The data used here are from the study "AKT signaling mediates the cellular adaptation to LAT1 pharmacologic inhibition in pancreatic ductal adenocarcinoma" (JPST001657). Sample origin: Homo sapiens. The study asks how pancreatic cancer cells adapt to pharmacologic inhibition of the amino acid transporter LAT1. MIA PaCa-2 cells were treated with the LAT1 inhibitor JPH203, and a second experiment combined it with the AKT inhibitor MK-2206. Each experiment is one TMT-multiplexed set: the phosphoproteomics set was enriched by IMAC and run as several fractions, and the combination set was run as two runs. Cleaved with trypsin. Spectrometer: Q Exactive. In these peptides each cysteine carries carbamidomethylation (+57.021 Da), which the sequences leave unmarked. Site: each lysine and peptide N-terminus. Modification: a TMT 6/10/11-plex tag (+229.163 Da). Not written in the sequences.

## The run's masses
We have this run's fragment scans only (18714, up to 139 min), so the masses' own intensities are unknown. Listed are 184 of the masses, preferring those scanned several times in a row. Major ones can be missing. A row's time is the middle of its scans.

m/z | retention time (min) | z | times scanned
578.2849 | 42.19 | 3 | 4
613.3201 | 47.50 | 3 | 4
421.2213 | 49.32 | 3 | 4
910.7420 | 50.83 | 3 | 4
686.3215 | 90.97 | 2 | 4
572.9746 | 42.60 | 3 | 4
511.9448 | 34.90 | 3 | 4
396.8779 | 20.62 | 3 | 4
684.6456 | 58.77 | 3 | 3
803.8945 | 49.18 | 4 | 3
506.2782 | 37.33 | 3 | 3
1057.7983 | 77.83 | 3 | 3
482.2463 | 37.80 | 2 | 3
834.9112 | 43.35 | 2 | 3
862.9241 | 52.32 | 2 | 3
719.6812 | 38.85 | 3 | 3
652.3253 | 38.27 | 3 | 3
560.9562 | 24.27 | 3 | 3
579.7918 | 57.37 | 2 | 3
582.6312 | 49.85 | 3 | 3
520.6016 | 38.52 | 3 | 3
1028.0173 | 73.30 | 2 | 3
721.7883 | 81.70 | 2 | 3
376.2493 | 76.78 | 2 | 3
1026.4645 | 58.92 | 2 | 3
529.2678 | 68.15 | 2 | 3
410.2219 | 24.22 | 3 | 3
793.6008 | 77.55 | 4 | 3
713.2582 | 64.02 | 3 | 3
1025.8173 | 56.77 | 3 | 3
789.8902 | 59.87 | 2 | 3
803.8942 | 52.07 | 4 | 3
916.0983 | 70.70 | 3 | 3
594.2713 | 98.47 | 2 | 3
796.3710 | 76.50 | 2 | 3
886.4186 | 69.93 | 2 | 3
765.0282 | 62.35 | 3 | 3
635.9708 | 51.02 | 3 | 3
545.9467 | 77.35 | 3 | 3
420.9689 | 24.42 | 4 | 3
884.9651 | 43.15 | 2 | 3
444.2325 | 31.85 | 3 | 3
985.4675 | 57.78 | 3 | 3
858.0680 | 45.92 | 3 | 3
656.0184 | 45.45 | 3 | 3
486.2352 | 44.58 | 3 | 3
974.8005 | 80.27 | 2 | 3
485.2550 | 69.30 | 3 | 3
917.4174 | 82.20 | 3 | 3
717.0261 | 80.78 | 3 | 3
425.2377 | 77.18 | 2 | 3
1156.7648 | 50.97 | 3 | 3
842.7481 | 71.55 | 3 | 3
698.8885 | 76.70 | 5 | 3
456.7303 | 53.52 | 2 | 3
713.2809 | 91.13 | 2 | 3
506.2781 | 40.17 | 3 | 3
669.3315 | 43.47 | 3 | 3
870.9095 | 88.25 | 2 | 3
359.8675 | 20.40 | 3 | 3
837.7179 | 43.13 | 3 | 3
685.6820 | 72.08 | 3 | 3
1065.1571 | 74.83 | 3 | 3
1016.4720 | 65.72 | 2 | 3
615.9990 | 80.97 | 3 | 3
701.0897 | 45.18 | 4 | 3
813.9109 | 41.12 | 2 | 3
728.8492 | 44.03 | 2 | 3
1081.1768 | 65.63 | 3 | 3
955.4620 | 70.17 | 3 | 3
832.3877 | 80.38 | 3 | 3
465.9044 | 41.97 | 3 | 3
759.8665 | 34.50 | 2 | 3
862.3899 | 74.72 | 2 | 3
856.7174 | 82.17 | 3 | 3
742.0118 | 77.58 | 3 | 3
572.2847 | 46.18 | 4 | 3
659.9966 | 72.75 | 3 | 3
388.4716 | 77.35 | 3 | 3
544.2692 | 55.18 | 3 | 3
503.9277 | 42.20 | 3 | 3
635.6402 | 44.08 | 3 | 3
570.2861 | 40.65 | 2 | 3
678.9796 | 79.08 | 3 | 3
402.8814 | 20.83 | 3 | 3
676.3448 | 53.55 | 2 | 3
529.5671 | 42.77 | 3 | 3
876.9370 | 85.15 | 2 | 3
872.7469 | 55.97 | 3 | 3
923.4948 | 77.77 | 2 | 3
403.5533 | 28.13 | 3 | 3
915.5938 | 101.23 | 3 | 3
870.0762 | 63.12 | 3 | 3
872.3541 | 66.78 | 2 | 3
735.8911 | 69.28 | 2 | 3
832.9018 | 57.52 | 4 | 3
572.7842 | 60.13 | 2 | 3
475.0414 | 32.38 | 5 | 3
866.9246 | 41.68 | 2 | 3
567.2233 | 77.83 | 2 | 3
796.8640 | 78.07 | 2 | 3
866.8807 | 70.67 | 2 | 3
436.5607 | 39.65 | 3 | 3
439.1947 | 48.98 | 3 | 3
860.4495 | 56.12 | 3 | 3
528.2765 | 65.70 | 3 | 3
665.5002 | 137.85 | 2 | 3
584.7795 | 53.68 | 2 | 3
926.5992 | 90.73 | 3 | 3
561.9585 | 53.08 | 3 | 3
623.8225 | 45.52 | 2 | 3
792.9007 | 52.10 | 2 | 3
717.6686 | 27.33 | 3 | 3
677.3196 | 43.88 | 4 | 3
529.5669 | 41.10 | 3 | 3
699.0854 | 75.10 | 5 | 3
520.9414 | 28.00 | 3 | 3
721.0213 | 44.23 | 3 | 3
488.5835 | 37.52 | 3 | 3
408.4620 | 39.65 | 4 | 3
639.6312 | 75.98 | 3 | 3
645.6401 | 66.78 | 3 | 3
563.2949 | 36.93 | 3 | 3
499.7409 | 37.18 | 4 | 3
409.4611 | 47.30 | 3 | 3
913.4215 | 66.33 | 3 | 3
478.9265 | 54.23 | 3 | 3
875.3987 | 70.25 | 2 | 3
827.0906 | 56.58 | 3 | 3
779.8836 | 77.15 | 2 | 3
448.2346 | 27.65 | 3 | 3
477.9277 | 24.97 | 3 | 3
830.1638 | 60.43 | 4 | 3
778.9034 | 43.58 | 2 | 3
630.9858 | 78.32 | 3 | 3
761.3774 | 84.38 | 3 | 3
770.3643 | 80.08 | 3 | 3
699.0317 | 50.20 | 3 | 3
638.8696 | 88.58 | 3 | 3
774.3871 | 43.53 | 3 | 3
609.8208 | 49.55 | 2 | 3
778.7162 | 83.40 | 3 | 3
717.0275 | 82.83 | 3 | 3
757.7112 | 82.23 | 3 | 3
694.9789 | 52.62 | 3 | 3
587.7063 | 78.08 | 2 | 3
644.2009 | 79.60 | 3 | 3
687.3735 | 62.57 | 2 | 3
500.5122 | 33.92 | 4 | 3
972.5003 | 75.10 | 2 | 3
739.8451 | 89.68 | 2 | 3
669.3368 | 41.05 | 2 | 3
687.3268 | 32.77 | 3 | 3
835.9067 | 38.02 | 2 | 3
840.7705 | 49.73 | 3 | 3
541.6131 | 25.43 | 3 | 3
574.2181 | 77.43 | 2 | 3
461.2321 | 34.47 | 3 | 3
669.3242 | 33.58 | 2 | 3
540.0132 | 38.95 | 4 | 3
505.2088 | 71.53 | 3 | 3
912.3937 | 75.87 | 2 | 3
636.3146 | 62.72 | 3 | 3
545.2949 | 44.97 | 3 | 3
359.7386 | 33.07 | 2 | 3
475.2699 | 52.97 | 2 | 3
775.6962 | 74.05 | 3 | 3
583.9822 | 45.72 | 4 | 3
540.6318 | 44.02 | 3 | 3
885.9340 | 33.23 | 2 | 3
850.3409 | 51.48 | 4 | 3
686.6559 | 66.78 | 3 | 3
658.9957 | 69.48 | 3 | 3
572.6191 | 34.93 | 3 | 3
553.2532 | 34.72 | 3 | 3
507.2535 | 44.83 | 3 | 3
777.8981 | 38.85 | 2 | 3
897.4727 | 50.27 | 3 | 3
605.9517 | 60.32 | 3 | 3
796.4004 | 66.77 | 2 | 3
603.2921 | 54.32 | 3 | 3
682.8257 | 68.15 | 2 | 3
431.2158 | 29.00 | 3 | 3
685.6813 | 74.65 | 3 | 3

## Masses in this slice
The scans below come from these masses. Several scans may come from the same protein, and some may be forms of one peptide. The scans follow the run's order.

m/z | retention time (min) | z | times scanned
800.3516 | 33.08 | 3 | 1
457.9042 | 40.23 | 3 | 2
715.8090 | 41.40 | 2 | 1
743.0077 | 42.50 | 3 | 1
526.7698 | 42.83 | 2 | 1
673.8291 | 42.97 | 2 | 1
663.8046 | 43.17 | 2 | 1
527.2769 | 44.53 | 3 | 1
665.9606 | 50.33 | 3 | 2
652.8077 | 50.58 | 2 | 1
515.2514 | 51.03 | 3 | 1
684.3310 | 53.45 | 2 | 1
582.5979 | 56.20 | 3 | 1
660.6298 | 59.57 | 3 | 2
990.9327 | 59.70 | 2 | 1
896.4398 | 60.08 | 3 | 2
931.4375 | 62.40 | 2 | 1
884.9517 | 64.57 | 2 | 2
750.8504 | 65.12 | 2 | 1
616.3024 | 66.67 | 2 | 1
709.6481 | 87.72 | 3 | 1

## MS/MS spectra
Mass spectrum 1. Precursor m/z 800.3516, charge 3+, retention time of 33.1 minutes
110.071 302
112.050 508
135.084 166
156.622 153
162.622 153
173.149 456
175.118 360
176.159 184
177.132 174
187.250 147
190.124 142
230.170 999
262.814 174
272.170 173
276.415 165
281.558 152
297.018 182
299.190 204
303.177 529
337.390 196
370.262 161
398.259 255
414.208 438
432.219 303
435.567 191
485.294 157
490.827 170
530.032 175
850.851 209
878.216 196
Proposed peptide: unassigned

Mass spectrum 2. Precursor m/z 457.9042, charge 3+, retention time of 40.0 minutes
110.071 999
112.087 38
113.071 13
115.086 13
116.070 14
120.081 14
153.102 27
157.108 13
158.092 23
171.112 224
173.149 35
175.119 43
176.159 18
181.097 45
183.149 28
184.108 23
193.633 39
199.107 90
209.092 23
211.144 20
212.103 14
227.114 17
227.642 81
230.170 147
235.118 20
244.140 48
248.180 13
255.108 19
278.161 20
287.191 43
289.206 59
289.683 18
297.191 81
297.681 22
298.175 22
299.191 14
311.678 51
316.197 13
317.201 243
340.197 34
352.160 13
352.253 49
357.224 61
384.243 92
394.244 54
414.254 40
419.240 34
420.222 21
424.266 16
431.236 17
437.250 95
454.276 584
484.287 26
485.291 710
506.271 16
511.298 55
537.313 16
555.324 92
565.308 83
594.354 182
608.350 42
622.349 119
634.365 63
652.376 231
Proposed peptide: SPAHPTPLS(+79.97)R
P(correct): 99%
Protein: Metal transporter CNNM4 (CNNM4, Q6P4Q7)
Peak identities: 110.071 (immonium H) | 112.087 (immonium R-NH3) | 157.108 (y1-H2O) | 158.092 (y1-NH3) | 171.112 (internal PT-CO) | 175.119 (y1) | 181.097 (internal PT-H2O) | 183.149 (internal PL-CO) | 199.107 (internal PT) | 211.144 (internal PL) | 227.642 (y4-H3PO4 2+) | 230.170 (intact tag) | 235.118 (internal HP) | 244.140 (y2-H3PO4) | 289.206 (a1) | 311.678 (b4 2+) | 317.201 (b1) | 357.224 (y3-H3PO4) | 414.254 (b2) | 454.276 (y4-H3PO4) | 485.291 (b3) | 555.324 (y5-H3PO4) | 594.354 (a4) | 622.349 (b4) | 652.376 (y6-H3PO4)

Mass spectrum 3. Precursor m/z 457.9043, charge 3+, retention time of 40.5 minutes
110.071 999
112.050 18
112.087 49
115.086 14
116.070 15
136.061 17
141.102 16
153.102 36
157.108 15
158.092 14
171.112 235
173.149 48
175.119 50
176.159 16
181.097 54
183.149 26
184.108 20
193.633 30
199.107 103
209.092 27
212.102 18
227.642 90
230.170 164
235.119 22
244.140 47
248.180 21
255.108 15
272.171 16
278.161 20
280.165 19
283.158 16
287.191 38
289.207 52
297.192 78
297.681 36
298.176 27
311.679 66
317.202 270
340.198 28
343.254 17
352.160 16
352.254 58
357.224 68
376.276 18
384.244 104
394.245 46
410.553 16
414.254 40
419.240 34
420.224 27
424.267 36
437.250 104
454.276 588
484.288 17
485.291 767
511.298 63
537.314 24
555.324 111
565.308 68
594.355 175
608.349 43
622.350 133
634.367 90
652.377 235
The same precursor as scan 2. Recurring here: that scan's b1, b2, b3, b4, b4 2+ and y1.
Proposed peptide: SPAHPTPLS(+79.97)R
P(correct): 99%
Protein: Metal transporter CNNM4 (CNNM4, Q6P4Q7)
Peak identities: 110.071 (immonium H) | 112.087 (immonium R-NH3) | 157.108 (y1-H2O) | 158.092 (y1-NH3) | 171.112 (internal PT-CO) | 175.119 (y1) | 181.097 (internal PT-H2O) | 199.107 (internal PT) | 227.642 (y4-H3PO4 2+) | 230.170 (intact tag) | 235.119 (internal HP) | 244.140 (y2-H3PO4) | 289.207 (a1) | 311.679 (b4 2+) | 317.202 (b1) | 357.224 (y3-H3PO4) | 414.254 (b2) | 454.276 (y4-H3PO4) | 485.291 (b3) | 555.324 (y5-H3PO4) | 594.355 (a4) | 622.350 (b4) | 652.377 (y6-H3PO4)

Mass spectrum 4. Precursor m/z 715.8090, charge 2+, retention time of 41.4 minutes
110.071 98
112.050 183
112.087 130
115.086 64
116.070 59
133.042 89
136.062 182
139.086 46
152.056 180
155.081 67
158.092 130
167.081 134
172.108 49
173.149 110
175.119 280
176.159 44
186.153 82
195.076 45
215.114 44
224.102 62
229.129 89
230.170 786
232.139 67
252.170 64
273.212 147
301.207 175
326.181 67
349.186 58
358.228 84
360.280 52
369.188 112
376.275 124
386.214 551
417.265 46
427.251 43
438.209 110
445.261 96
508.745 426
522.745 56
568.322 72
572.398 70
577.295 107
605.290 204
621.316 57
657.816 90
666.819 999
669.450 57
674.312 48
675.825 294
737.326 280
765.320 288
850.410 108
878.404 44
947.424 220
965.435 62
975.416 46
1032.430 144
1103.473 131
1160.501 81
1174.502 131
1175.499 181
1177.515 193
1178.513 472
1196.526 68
Proposed peptide: AGSCCLS(+79.97)PGGR
P(correct): 99%
Protein: Myocardin-related transcription factor A (MRTFA, Q969V6)
Peak identities: 112.087 (immonium R-NH3) | 133.042 (immonium C(cam)) | 158.092 (y1-NH3) | 175.119 (y1) | 215.114 (y2-NH3) | 230.170 (intact tag) | 232.139 (y2) | 273.212 (a1) | 301.207 (b1) | 358.228 (b2) | 369.188 (y4-NH3) | 386.214 (y4) | 417.265 (a3) | 427.251 (b3-H2O) | 445.261 (b3) | 568.322 (y6-H3PO4) | 577.295 (a4) | 605.290 (b4) | 666.819 (precursor-H3PO4 2+) | 737.326 (a5) | 765.320 (b5) | 850.410 (a6) | 878.404 (b6) | 947.424 (b7-H3PO4) | 975.416 (y9-H3PO4) | 1032.430 (y10-H3PO4)

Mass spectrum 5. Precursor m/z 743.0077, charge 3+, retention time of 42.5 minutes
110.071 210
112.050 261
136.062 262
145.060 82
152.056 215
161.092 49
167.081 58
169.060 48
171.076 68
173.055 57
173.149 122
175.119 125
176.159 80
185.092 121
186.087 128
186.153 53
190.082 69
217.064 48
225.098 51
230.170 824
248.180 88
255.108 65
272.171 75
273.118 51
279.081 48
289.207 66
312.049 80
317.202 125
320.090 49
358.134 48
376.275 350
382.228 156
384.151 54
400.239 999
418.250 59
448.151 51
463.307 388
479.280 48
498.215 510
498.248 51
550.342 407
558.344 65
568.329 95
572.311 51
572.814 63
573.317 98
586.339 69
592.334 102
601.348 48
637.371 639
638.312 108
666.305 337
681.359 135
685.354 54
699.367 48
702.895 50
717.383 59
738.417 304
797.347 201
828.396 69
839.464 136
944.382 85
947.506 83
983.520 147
Proposed peptide: ST(+79.97)PAMM(+15.99)N(+0.98)GQGSTTSSSK
P(correct): 55%
Other possibilities: ST(+79.97)PAMM(+15.99)NGQGSTTSSSK selected as M+1 - 35%
Either deamidation, or the instrument picked a heavier isotope.
Protein: Zinc finger protein AEBP2 (AEBP2, Q6ZN18)
Peak identities, taking the likeliest candidate: 145.060 (internal GS) | 173.055 (internal N(+0.98)G) | 186.087 (internal GQ) | 230.170 (intact tag) | 255.108 (internal QGS-H2O) | 273.118 (internal QGS) | 279.081 (internal MM(+15.99)) | 289.207 (a1) | 317.202 (b1) | 320.090 (internal M(+15.99)N(+0.98)G) | 358.134 (internal N(+0.98)GQG) | 376.275 (y1) | 400.239 (b2-H3PO4) | 448.151 (internal M(+15.99)N(+0.98)GQ) | 463.307 (y2) | 498.215 (b2) | 550.342 (y3) | 568.329 (b4-H3PO4) | 637.371 (y4) | 638.312 (a4) | 666.305 (b4) | 699.367 (b5-H3PO4) | 738.417 (y5) | 797.347 (b5) | 839.464 (y6) | 944.382 (b6) | 983.520 (y8)

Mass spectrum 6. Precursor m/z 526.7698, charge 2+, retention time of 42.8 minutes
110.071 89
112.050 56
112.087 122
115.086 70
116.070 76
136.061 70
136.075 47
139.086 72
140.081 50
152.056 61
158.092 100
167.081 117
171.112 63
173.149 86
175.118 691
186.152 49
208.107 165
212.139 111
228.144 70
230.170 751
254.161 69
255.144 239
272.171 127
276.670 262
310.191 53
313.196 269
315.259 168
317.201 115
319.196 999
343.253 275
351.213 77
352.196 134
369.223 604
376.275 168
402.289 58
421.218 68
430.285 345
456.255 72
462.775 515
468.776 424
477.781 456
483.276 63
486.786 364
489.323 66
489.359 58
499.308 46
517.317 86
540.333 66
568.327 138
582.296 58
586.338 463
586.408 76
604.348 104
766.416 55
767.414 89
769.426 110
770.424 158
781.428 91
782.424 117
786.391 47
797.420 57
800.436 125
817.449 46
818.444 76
Proposed peptide: LSSS(+79.97)PPR
P(correct): 70%
Other possibilities: LSS(+79.97)SPPR - 25%
The peaks do not settle the modification site.
Protein: Ubiquitin carboxyl-terminal hydrolase 20 (USP20, Q9Y2K6) (or a close relative)
Peak identities, taking the likeliest candidate: 112.087 (immonium R-NH3) | 158.092 (y1-NH3) | 175.118 (y1) | 230.170 (intact tag) | 254.161 (y2-H2O) | 255.144 (y2-NH3) | 272.171 (y2) | 315.259 (a1) | 343.253 (b1) | 351.213 (y3-H2O) | 352.196 (y3-NH3) | 369.223 (y3) | 402.289 (a2) | 430.285 (b2) | 477.781 (precursor-H3PO4 2+) | 489.323 (a3) | 499.308 (b3-H2O) | 517.317 (b3) | 586.338 (b4-H3PO4)

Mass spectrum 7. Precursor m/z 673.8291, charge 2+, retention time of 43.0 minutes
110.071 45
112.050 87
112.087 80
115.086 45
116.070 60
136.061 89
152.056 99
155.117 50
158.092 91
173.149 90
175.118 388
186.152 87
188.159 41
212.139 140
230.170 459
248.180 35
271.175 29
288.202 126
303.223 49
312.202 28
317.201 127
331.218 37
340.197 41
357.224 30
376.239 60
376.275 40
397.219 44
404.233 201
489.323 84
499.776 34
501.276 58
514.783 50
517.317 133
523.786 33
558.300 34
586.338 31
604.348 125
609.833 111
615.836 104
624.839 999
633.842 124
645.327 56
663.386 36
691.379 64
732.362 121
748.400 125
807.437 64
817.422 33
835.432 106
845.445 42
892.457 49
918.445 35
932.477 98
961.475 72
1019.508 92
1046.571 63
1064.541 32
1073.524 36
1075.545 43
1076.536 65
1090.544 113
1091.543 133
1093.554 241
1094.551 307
Proposed peptide: SSISSGSGS(+79.97)LR
P(correct): 99%
Protein: Disks large homolog 1 (DLG1, Q12959)
Peak identities: 112.087 (immonium R-NH3) | 158.092 (y1-NH3) | 175.118 (y1) | 230.170 (intact tag) | 271.175 (y2-NH3) | 288.202 (y2) | 317.201 (b1) | 357.224 (y3-H3PO4) | 376.239 (a2) | 404.233 (b2) | 489.323 (a3) | 501.276 (y5-H3PO4) | 517.317 (b3) | 558.300 (y6-H3PO4) | 586.338 (b4-H2O) | 604.348 (b4) | 624.839 (precursor-H3PO4 2+) | 645.327 (y7-H3PO4) | 663.386 (a5) | 691.379 (b5) | 732.362 (y8-H3PO4) | 748.400 (b6) | 807.437 (a7) | 817.422 (b7-H2O) | 835.432 (b7) | 845.445 (y9-H3PO4) | 892.457 (b8) | 932.477 (y10-H3PO4) | 961.475 (b9-H3PO4)

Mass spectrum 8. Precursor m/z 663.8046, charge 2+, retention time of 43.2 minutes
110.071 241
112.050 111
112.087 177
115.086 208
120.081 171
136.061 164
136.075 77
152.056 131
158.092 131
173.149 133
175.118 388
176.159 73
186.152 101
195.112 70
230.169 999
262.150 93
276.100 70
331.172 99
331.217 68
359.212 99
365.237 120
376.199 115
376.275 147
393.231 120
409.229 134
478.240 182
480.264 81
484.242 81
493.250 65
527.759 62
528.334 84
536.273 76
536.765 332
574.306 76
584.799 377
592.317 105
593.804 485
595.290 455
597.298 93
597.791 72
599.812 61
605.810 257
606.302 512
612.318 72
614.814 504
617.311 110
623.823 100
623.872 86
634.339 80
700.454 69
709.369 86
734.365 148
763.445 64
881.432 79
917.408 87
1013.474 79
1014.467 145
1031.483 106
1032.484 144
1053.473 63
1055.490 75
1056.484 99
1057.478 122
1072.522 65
Proposed peptide: YSDRFS(+79.97)SR
P(correct): 55%
Other possibilities: YSDRFSS(+79.97)R - 45%
The peaks do not settle the modification site.
Protein: Serine/arginine-rich splicing factor 5 (SRSF5, Q13243)
Peak identities, taking the likeliest candidate: 112.087 (immonium R-NH3) | 120.081 (immonium F) | 136.075 (immonium Y) | 158.092 (y1-NH3) | 175.118 (y1) | 230.169 (intact tag) | 262.150 (y2) | 331.172 (y3-H3PO4) | 365.237 (a1) | 376.199 (b4 2+) | 393.231 (b1) | 478.240 (y4-H3PO4) | 480.264 (b2) | 484.242 (b6-H3PO4 2+) | 527.759 (b7-H3PO4 2+) | 595.290 (b3) | 614.814 (precursor-H3PO4 2+) | 634.339 (y5-H3PO4) | 734.365 (b4-NH3) | 881.432 (b5-NH3)

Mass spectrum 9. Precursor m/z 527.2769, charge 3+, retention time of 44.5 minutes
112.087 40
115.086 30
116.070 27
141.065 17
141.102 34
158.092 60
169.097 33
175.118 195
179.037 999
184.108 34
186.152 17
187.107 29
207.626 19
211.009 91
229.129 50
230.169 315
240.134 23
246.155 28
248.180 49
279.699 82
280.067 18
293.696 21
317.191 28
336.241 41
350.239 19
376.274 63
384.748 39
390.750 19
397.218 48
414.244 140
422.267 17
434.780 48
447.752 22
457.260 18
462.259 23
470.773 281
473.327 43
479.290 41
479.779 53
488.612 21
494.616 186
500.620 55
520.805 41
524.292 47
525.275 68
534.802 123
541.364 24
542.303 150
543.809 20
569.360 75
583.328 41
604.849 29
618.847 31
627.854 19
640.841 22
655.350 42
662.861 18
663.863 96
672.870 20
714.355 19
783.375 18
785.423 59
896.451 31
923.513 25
Proposed peptide: unassigned

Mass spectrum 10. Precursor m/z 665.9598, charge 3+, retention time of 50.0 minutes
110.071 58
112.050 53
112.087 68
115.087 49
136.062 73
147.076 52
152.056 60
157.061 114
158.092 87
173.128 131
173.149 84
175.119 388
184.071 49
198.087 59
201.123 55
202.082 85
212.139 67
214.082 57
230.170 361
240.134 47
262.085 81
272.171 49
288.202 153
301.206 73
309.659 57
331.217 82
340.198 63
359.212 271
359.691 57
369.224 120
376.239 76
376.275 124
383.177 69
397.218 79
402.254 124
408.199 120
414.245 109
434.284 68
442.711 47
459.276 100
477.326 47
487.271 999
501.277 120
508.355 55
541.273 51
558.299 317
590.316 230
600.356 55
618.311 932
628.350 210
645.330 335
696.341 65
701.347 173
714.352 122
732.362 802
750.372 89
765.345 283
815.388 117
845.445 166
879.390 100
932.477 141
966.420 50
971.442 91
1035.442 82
Relative to scan 7, the neutral mass is about 649.21 Da heavier. Shared peaks include scan 7's y1 and y2. Moved by the same mass: that scan's b1 to 966.420 (b6 here).
Proposed peptide: EQMM(+15.99)NSSISSGSGS(+79.97)LR
P(correct): 90%
Other possibilities: EQMM(+15.99)NSSISSGS(+79.97)GSLR - 10%
The peaks do not settle the modification site.
Protein: Disks large homolog 1 (DLG1, Q12959)
Peak identities, taking the likeliest candidate: 112.087 (immonium R-NH3) | 158.092 (y1-NH3) | 173.128 (internal SI-CO) | 175.119 (y1) | 184.071 (internal NS-H2O) | 201.123 (internal SI) | 202.082 (internal NS) | 230.170 (intact tag) | 262.085 (internal M(+15.99)N) | 288.202 (y2) | 331.217 (a1) | 359.212 (b1) | 414.245 (y4-H3PO4) | 459.276 (a2) | 487.271 (b2) | 501.277 (y5-H3PO4) | 558.299 (y6-H3PO4) | 590.316 (a3) | 618.311 (b3) | 645.330 (y7-H3PO4) | 701.347 (b4-CH4SO) | 732.362 (y8-H3PO4) | 765.345 (b4) | 815.388 (b5-CH4SO) | 845.445 (y9-H3PO4) | 879.390 (b5) | 932.477 (y10-H3PO4) | 966.420 (b6) | 1035.442 (b7-H2O)

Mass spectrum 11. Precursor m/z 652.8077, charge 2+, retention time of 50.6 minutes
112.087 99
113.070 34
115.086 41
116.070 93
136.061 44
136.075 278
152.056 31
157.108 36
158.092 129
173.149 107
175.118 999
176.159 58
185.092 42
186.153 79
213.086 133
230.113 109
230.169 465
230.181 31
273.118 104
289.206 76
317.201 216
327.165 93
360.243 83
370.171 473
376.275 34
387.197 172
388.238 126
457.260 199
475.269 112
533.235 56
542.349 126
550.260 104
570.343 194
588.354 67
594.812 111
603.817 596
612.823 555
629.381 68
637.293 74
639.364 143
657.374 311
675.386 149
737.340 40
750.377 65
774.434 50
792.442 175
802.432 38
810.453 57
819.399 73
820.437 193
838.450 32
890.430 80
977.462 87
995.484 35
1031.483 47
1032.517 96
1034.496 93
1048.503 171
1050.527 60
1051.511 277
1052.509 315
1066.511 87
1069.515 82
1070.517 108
Proposed peptide: SAS(+79.97)LSYPDR
P(correct): 95%
Protein: Metal transporter CNNM4 (CNNM4, Q6P4Q7)
Peak identities: 112.087 (immonium R-NH3) | 136.075 (immonium Y) | 157.108 (y1-H2O) | 158.092 (y1-NH3) | 175.118 (y1) | 185.092 (internal PD-CO) | 213.086 (internal PD) | 230.169 (intact tag) | 273.118 (y2-NH3) | 289.206 (a1) | 317.201 (b1) | 360.243 (a2) | 370.171 (y3-NH3) | 387.197 (y3) | 388.238 (b2) | 457.260 (b3-H3PO4) | 533.235 (y4-NH3) | 550.260 (y4) | 570.343 (b4-H3PO4) | 603.817 (precursor-H3PO4 2+) | 637.293 (y5) | 657.374 (b5-H3PO4) | 737.340 (b5-H2O) | 750.377 (y6) | 819.399 (y7-H3PO4) | 820.437 (b6-H3PO4) | 890.430 (y8-H3PO4) | 1032.517 (b8-H3PO4)

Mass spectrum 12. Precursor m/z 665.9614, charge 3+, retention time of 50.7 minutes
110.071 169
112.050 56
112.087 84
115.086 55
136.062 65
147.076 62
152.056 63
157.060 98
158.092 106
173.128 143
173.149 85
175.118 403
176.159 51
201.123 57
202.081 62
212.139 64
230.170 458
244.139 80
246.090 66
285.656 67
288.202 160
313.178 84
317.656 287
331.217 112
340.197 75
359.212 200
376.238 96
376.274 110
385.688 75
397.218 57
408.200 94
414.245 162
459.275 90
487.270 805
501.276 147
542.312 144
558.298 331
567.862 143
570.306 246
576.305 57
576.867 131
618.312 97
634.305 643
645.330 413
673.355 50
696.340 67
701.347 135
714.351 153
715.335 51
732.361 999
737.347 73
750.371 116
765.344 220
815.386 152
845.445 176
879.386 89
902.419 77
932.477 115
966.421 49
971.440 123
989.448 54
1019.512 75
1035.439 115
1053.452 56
The same precursor as scan 10. A modification may sit on another residue here, which would move the fragments between the two sites. Shared peaks include scan 10's b1, b2, b4, b5, b6, y1 and y2.
Proposed peptide: EQM(+15.99)MNSSISSGSGS(+79.97)LR
P(correct): 95%
Other possibilities: EQM(+15.99)MNSSISSGS(+79.97)GSLR - 5%
The peaks do not settle the modification site.
Protein: Disks large homolog 1 (DLG1, Q12959)
Peak identities, taking the likeliest candidate: 112.087 (immonium R-NH3) | 158.092 (y1-NH3) | 173.128 (internal SI-CO) | 175.118 (y1) | 201.123 (internal SI) | 202.081 (internal NS) | 230.170 (intact tag) | 246.090 (internal MN) | 288.202 (y2) | 331.217 (a1) | 359.212 (b1) | 414.245 (y4-H3PO4) | 459.275 (a2) | 487.270 (b2) | 501.276 (y5-H3PO4) | 558.298 (y6-H3PO4) | 570.306 (b3-CH4SO) | 634.305 (b3) | 645.330 (y7-H3PO4) | 701.347 (b4-CH4SO) | 732.361 (y8-H3PO4) | 737.347 (a4) | 765.344 (b4) | 815.386 (b5-CH4SO) | 845.445 (y9-H3PO4) | 879.386 (b5) | 902.419 (b6-CH4SO) | 932.477 (y10-H3PO4) | 966.421 (b6) | 989.448 (b7-CH4SO) | 1019.512 (y11-H3PO4) | 1035.439 (b7-H2O) | 1053.452 (b7)

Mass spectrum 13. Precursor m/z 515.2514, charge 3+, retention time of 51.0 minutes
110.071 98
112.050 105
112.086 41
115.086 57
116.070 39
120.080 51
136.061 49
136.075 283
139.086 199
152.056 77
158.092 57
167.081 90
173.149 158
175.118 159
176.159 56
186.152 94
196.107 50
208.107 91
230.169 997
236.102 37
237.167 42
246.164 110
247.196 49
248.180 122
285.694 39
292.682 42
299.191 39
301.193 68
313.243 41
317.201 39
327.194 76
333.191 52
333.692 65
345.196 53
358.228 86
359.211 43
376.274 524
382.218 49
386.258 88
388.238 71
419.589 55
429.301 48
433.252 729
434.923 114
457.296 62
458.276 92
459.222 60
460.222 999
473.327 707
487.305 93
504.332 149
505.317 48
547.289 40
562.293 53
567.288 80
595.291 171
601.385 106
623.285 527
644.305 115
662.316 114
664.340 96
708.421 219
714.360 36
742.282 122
Proposed peptide: DDYPSS(+79.97)PPK
P(correct): 80%
Other possibilities: DDYPS(+79.97)SPPK - 15%
The peaks do not settle the modification site.
Protein: SUMO-conjugating enzyme UBC9 (UBE2I, P63279)
Peak identities, taking the likeliest candidate: 136.075 (immonium Y) | 230.169 (intact tag) | 237.167 (y2 2+) | 285.694 (y3 2+) | 317.201 (a1) | 345.196 (b1) | 376.274 (y1) | 460.222 (b2) | 473.327 (y2) | 595.291 (a3) | 623.285 (b3)

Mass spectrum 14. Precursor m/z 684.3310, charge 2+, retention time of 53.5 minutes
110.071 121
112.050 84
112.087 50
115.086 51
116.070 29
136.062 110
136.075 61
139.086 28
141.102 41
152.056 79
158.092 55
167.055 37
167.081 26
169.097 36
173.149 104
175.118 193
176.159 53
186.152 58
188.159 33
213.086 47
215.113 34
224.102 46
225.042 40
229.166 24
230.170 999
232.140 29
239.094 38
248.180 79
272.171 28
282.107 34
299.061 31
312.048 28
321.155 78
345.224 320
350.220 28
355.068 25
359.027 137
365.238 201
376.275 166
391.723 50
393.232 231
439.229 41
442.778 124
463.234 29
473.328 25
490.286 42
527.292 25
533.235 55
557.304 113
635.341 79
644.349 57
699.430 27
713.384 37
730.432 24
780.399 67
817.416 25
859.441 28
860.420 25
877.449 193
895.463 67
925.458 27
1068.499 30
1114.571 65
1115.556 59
Proposed peptide: YPPGS(+79.97)PDLGR
P(correct): 99%
Protein: Protocadherin-1 (PCDH1, Q08174)
Peak identities: 112.087 (immonium R-NH3) | 136.075 (immonium Y) | 158.092 (y1-NH3) | 175.118 (y1) | 215.113 (y2-NH3) | 230.170 (intact tag) | 232.140 (y2) | 345.224 (y3) | 365.238 (a1) | 393.232 (b1) | 439.229 (y9-H3PO4 2+) | 490.286 (b2) | 557.304 (y5) | 635.341 (precursor-H3PO4 2+) | 713.384 (b5-H3PO4) | 780.399 (y8-H3PO4) | 877.449 (y9-H3PO4) | 925.458 (b7-H3PO4)

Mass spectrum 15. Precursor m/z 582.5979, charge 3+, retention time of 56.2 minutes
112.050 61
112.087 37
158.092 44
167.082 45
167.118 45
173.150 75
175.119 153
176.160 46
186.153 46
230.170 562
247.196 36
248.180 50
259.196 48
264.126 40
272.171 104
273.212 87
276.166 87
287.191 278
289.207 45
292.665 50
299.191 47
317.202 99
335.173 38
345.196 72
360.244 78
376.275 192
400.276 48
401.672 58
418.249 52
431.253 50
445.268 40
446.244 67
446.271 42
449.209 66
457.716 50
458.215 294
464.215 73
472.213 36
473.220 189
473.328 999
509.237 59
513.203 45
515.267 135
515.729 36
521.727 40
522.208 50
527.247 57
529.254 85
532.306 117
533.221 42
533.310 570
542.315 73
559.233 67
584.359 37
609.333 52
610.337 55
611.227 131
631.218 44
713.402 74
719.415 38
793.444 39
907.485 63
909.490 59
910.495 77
Proposed peptide: no confident match

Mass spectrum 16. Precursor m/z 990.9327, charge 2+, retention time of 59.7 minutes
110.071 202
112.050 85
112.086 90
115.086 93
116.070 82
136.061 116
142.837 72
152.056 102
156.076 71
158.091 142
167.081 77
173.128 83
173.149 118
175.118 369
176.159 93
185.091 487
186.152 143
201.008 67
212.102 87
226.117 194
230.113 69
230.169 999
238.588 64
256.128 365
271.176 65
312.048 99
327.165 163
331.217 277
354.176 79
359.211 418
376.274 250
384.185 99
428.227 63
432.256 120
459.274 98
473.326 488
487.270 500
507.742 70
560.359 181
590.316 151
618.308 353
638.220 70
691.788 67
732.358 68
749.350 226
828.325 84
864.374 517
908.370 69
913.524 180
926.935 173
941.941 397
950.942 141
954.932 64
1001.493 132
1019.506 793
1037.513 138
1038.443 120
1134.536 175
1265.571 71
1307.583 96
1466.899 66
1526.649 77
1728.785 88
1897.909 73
Compared with scan 10, this peptide measures about 15.01 Da lighter. Shared peaks include that scan's b1, b2, b3 and y1. Shifted by that mass: that scan's b5 to 864.374.
Proposed peptide: EQMMN(+0.98)S(+79.97)SISSGSGSLR
P(correct): 90%
Protein: Disks large homolog 1 (DLG1, Q12959)
Peak identities: 112.086 (immonium R-NH3) | 158.091 (y1-NH3) | 175.118 (y1) | 230.169 (intact tag) | 271.176 (y2-NH3) | 331.217 (a1) | 359.211 (b1) | 432.256 (y4) | 459.274 (a2) | 487.270 (b2) | 590.316 (a3) | 618.308 (b3) | 732.358 (y8-H2O) | 749.350 (b4) | 864.374 (b5) | 941.941 (precursor-H3PO4 2+) | 1019.506 (y11-H3PO4) | 1134.536 (y12-H3PO4) | 1265.571 (y13-H3PO4) | 1307.583 (b10-H3PO4)

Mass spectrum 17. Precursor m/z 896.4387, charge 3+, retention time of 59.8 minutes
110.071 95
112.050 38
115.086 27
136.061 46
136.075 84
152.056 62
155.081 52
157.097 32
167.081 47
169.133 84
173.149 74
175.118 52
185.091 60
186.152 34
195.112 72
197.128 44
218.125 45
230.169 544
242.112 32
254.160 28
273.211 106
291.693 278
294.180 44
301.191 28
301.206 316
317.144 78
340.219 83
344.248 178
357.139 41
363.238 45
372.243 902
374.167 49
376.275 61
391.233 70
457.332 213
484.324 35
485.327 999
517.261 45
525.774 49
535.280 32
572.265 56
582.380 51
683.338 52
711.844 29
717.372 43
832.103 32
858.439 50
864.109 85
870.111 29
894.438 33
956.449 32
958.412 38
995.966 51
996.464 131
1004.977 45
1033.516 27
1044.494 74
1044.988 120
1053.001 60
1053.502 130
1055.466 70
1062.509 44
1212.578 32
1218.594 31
Proposed peptide: AAIPPPVYEEQDRPRS(+79.97)PTGPSN
P(correct): 85%
Protein: Splicing factor 45 (RBM17, Q96I25)
Peak identities: 136.075 (immonium Y) | 155.081 (internal GP) | 157.097 (internal PS-CO) | 167.081 (internal PS-H2O) | 169.133 (internal PV-CO) | 185.091 (internal PS) | 195.112 (internal PP) | 197.128 (internal PV) | 230.169 (intact tag) | 242.112 (internal GPS) | 254.160 (internal RP) | 273.211 (a1) | 294.180 (internal PPV) | 301.206 (b1) | 317.144 (y3) | 344.248 (a2) | 357.139 (y4-NH3) | 372.243 (b2) | 374.167 (y4) | 391.233 (internal PPPV) | 457.332 (a3) | 485.327 (b3) | 525.774 (y10-H3PO4 2+) | 572.265 (y6) | 582.380 (b4) | 683.338 (internal PPPVYE) | 711.844 (y13-H3PO4 2+) | 894.438 (y9-H3PO4) | 1053.001 (y19-H3PO4 2+) | 1053.502 (y19-H3PO4 2+ isotope)

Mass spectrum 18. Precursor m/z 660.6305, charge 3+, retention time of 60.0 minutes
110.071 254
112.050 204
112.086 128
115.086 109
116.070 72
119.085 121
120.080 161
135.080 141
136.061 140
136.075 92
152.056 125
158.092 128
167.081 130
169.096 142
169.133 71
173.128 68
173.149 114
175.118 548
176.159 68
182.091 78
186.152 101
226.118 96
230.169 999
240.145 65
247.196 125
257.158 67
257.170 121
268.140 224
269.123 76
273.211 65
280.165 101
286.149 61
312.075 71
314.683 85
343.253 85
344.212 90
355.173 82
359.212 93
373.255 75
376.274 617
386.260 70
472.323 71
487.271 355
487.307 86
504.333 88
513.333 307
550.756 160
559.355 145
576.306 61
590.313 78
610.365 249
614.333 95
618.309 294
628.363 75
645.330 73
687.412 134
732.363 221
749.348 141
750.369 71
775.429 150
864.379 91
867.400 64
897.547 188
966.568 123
Proposed peptide: EQMMNS(+79.97)SISSGSGSLR
P(correct): 35%
Other possibilities: EQMMNSS(+79.97)ISSGSGSLR - 25%; EQMMNSSISS(+79.97)GSGSLR - 25%; EQMMNSSIS(+79.97)SGSGSLR - 5%
The peaks do not settle the modification site.
Protein: Disks large homolog 1 (DLG1, Q12959)
Peak identities, taking the likeliest candidate: 112.086 (immonium R-NH3) | 158.092 (y1-NH3) | 175.118 (y1) | 230.169 (intact tag) | 359.212 (b1) | 487.271 (b2) | 576.306 (y6) | 590.313 (a3) | 618.309 (b3) | 645.330 (y7-H2O) | 732.363 (y8-H2O) | 749.348 (b4) | 750.369 (y8)

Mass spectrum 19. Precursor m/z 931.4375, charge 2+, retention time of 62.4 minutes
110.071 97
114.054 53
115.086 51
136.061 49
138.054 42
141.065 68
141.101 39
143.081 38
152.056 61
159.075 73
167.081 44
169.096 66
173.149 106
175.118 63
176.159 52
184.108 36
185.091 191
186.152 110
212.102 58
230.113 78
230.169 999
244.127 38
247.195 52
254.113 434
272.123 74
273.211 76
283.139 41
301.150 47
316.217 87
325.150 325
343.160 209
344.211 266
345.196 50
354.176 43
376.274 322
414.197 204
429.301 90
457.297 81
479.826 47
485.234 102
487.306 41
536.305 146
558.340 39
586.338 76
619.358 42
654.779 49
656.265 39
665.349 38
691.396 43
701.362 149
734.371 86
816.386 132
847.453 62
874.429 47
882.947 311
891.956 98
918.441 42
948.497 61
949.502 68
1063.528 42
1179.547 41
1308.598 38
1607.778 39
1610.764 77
Proposed peptide: NLEDDTLS(+79.97)ECK
P(correct): 95%
Protein: Zinc finger protein 638 (ZNF638, Q14966)
Peak identities: 230.169 (intact tag) | 316.217 (a1) | 344.211 (b1) | 376.274 (y1) | 429.301 (a2) | 457.297 (b2) | 536.305 (y2) | 558.340 (a3) | 586.338 (b3) | 665.349 (y3) | 701.362 (b4) | 734.371 (y4-H3PO4) | 816.386 (b5) | 847.453 (y5-H3PO4) | 948.497 (y6-H3PO4) | 949.502 (y6-H3PO4 isotope) | 1063.528 (y7-H3PO4)

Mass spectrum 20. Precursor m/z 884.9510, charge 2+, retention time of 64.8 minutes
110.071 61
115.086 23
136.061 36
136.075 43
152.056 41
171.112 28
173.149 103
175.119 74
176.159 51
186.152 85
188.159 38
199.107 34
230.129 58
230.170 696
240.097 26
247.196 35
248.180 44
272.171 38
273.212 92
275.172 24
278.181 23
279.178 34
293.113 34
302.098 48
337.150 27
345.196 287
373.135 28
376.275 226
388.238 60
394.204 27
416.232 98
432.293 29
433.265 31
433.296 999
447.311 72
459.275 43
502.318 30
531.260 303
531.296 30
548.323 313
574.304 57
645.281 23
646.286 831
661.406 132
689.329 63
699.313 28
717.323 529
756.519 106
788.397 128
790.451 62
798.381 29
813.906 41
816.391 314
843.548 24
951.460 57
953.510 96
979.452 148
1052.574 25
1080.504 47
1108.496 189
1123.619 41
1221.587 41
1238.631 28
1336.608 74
Proposed peptide: DADDAVYELDGK
P(correct): 99%
Protein: Serine/arginine-rich splicing factor 5 (SRSF5, Q13243)
Peak identities: 136.075 (immonium Y) | 171.112 (internal AV) | 230.170 (intact tag) | 293.113 (internal YE) | 302.098 (internal ADD) | 345.196 (b1) | 373.135 (internal ADDA) | 376.275 (y1) | 388.238 (a2) | 416.232 (b2) | 433.296 (y2) | 531.260 (b3) | 531.296 (y3-NH3) | 548.323 (y3) | 646.286 (b4) | 661.406 (y4) | 689.329 (a5) | 699.313 (b5-H2O) | 717.323 (b5) | 788.397 (a6) | 790.451 (y5) | 798.381 (b6-H2O) | 816.391 (b6) | 951.460 (a7) | 953.510 (y6) | 979.452 (b7) | 1052.574 (y7) | 1080.504 (a8) | 1108.496 (b8) | 1123.619 (y8) | 1221.587 (b9) | 1336.608 (b10)

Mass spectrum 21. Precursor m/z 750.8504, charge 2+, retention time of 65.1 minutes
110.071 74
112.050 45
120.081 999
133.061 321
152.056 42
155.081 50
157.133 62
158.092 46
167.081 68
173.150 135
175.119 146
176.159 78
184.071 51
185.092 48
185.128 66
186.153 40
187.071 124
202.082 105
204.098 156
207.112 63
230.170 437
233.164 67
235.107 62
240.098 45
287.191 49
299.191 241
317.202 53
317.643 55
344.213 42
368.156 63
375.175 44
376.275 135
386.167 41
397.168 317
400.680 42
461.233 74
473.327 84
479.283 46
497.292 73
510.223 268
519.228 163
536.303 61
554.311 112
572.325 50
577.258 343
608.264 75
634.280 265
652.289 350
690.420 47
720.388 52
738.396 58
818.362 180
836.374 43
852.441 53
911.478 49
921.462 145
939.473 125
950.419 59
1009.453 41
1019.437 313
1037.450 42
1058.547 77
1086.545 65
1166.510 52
Proposed peptide: S(+79.97)PTGPSNSFLAN
P(correct): 98%
Protein: Splicing factor 45 (RBM17, Q96I25)
Peak identities: 120.081 (immonium F) | 133.061 (y1) | 155.081 (internal GP) | 157.133 (internal LA-CO) | 167.081 (internal PS-H2O) | 184.071 (internal SN-H2O) | 185.092 (internal PS) | 185.128 (internal LA) | 187.071 (y2-NH3) | 202.082 (internal SN) | 204.098 (y2) | 207.112 (internal SF-CO) | 230.170 (intact tag) | 235.107 (internal SF) | 386.167 (internal PSNS) | 397.168 (b1) | 497.292 (b3-H3PO4) | 554.311 (b4-H3PO4) | 577.258 (b3-H2O) | 634.280 (b4-H2O) | 652.289 (b4) | 738.396 (b6-H3PO4) | 818.362 (b6-H2O) | 836.374 (b6) | 852.441 (b7-H3PO4) | 939.473 (b8-H3PO4) | 950.419 (b7) | 1009.453 (a8) | 1019.437 (b8-H2O) | 1037.450 (b8) | 1086.545 (b9-H3PO4) | 1166.510 (b9-H2O)

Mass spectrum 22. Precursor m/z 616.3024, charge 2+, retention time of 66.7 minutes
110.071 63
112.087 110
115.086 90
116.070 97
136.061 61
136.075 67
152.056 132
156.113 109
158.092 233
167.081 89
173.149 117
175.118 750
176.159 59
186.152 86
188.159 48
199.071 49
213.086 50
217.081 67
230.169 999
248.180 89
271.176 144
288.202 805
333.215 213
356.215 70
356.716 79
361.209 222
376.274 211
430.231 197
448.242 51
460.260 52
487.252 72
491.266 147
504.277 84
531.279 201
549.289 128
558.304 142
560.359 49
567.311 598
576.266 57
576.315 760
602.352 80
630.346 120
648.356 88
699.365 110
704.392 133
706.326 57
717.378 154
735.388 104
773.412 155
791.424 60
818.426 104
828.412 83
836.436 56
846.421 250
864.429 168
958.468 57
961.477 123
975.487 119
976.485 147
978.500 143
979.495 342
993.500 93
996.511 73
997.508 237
Proposed peptide: MS(+79.97)TVSELR
P(correct): 70%
Other possibilities: MSTVS(+79.97)ELR - 15%; MST(+79.97)VSELR - 10%
The peaks do not settle the modification site.
Protein: Kinesin-like protein KIF2C (KIF2C, Q99661)
Peak identities, taking the likeliest candidate: 112.087 (immonium R-NH3) | 158.092 (y1-NH3) | 175.118 (y1) | 199.071 (internal SE-H2O) | 217.081 (internal SE) | 230.169 (intact tag) | 271.176 (y2-NH3) | 288.202 (y2) | 333.215 (a1) | 361.209 (b1) | 430.231 (b2-H3PO4) | 487.252 (y4-NH3) | 504.277 (y4) | 531.279 (b3-H3PO4) | 567.311 (precursor-H3PO4 2+) | 630.346 (b4-H3PO4) | 704.392 (y6) | 717.378 (b5-H3PO4) | 773.412 (y7-H3PO4) | 846.421 (b6-H3PO4)

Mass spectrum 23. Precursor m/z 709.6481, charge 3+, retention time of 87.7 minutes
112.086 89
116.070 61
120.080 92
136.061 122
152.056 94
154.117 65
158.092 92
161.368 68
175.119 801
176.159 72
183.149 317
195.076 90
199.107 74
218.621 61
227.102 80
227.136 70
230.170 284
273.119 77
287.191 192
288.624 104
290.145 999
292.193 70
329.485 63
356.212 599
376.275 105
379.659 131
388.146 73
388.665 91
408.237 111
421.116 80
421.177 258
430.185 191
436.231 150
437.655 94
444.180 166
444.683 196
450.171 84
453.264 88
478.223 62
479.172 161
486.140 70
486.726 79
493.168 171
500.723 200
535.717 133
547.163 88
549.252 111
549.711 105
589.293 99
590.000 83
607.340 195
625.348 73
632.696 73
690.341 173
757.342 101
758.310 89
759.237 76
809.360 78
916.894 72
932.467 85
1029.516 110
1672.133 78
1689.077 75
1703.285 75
Proposed peptide: no reliable match

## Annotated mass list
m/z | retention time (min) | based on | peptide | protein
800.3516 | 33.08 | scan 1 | unknown | -
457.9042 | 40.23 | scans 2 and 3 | SPAHPTPLS(+79.97)R | CNNM4
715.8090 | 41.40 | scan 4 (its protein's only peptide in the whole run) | AGSCCLS(+79.97)PGGR | MRTFA (rests on one peptide)
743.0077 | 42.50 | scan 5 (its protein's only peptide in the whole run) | ST(+79.97)PAMM(+15.99)N(+0.98)GQGSTTSSSK (uncertain) | AEBP2 (rests on one peptide)
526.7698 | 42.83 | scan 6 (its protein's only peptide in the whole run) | LSSS(+79.97)PPR (site uncertain) | USP20 (or a close relative) (rests on one peptide)
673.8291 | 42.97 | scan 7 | SSISSGSGS(+79.97)LR | DLG1
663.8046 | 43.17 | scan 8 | YSDRFS(+79.97)SR (site uncertain) | SRSF5
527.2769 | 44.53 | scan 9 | unknown | -
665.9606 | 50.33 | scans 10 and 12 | EQM(+15.99)MNSSISSGSGS(+79.97)LR (site uncertain) | DLG1
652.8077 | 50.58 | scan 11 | SAS(+79.97)LSYPDR | CNNM4
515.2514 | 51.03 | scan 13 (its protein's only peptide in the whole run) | DDYPSS(+79.97)PPK (site uncertain) | UBE2I (rests on one peptide)
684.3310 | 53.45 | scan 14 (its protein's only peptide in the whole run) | YPPGS(+79.97)PDLGR | PCDH1 (rests on one peptide)
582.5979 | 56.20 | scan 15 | unknown | -
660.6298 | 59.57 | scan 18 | EQMMNS(+79.97)SISSGSGSLR (site uncertain) | DLG1
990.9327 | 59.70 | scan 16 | EQMMN(+0.98)S(+79.97)SISSGSGSLR | DLG1
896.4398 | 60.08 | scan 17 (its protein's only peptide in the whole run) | AAIPPPVYEEQDRPRS(+79.97)PTGPSN | RBM17 (rests on one peptide)
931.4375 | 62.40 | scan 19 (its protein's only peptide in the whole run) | NLEDDTLS(+79.97)ECK | ZNF638 (rests on one peptide)
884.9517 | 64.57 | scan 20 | DADDAVYELDGK | SRSF5
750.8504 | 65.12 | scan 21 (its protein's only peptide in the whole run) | S(+79.97)PTGPSNSFLAN | RBM17 (rests on one peptide)
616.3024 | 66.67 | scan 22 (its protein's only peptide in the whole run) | MS(+79.97)TVSELR (site uncertain) | KIF2C (rests on one peptide)
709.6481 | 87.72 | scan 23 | unknown | -

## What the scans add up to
- Scans 2, 3 and 11: 2 peptides of Metal transporter CNNM4 (CNNM4, Q6P4Q7). These scans cover residues 652-670 of its 775 residues.
- Scans 7, 10, 12, 16 and 18: 2 peptides of Disks large homolog 1 (DLG1, Q12959). These scans cover residues 562-577 of its 904 residues.
- Scans 8 and 20: 2 peptides of Serine/arginine-rich splicing factor 5 (SRSF5, Q13243). These scans cover residues 49-60 and 85-92 of its 272 residues.
- Scans 17 and 21: 2 peptides of Splicing factor 45 (RBM17, Q96I25). These scans cover residues 207-233 of its 401 residues.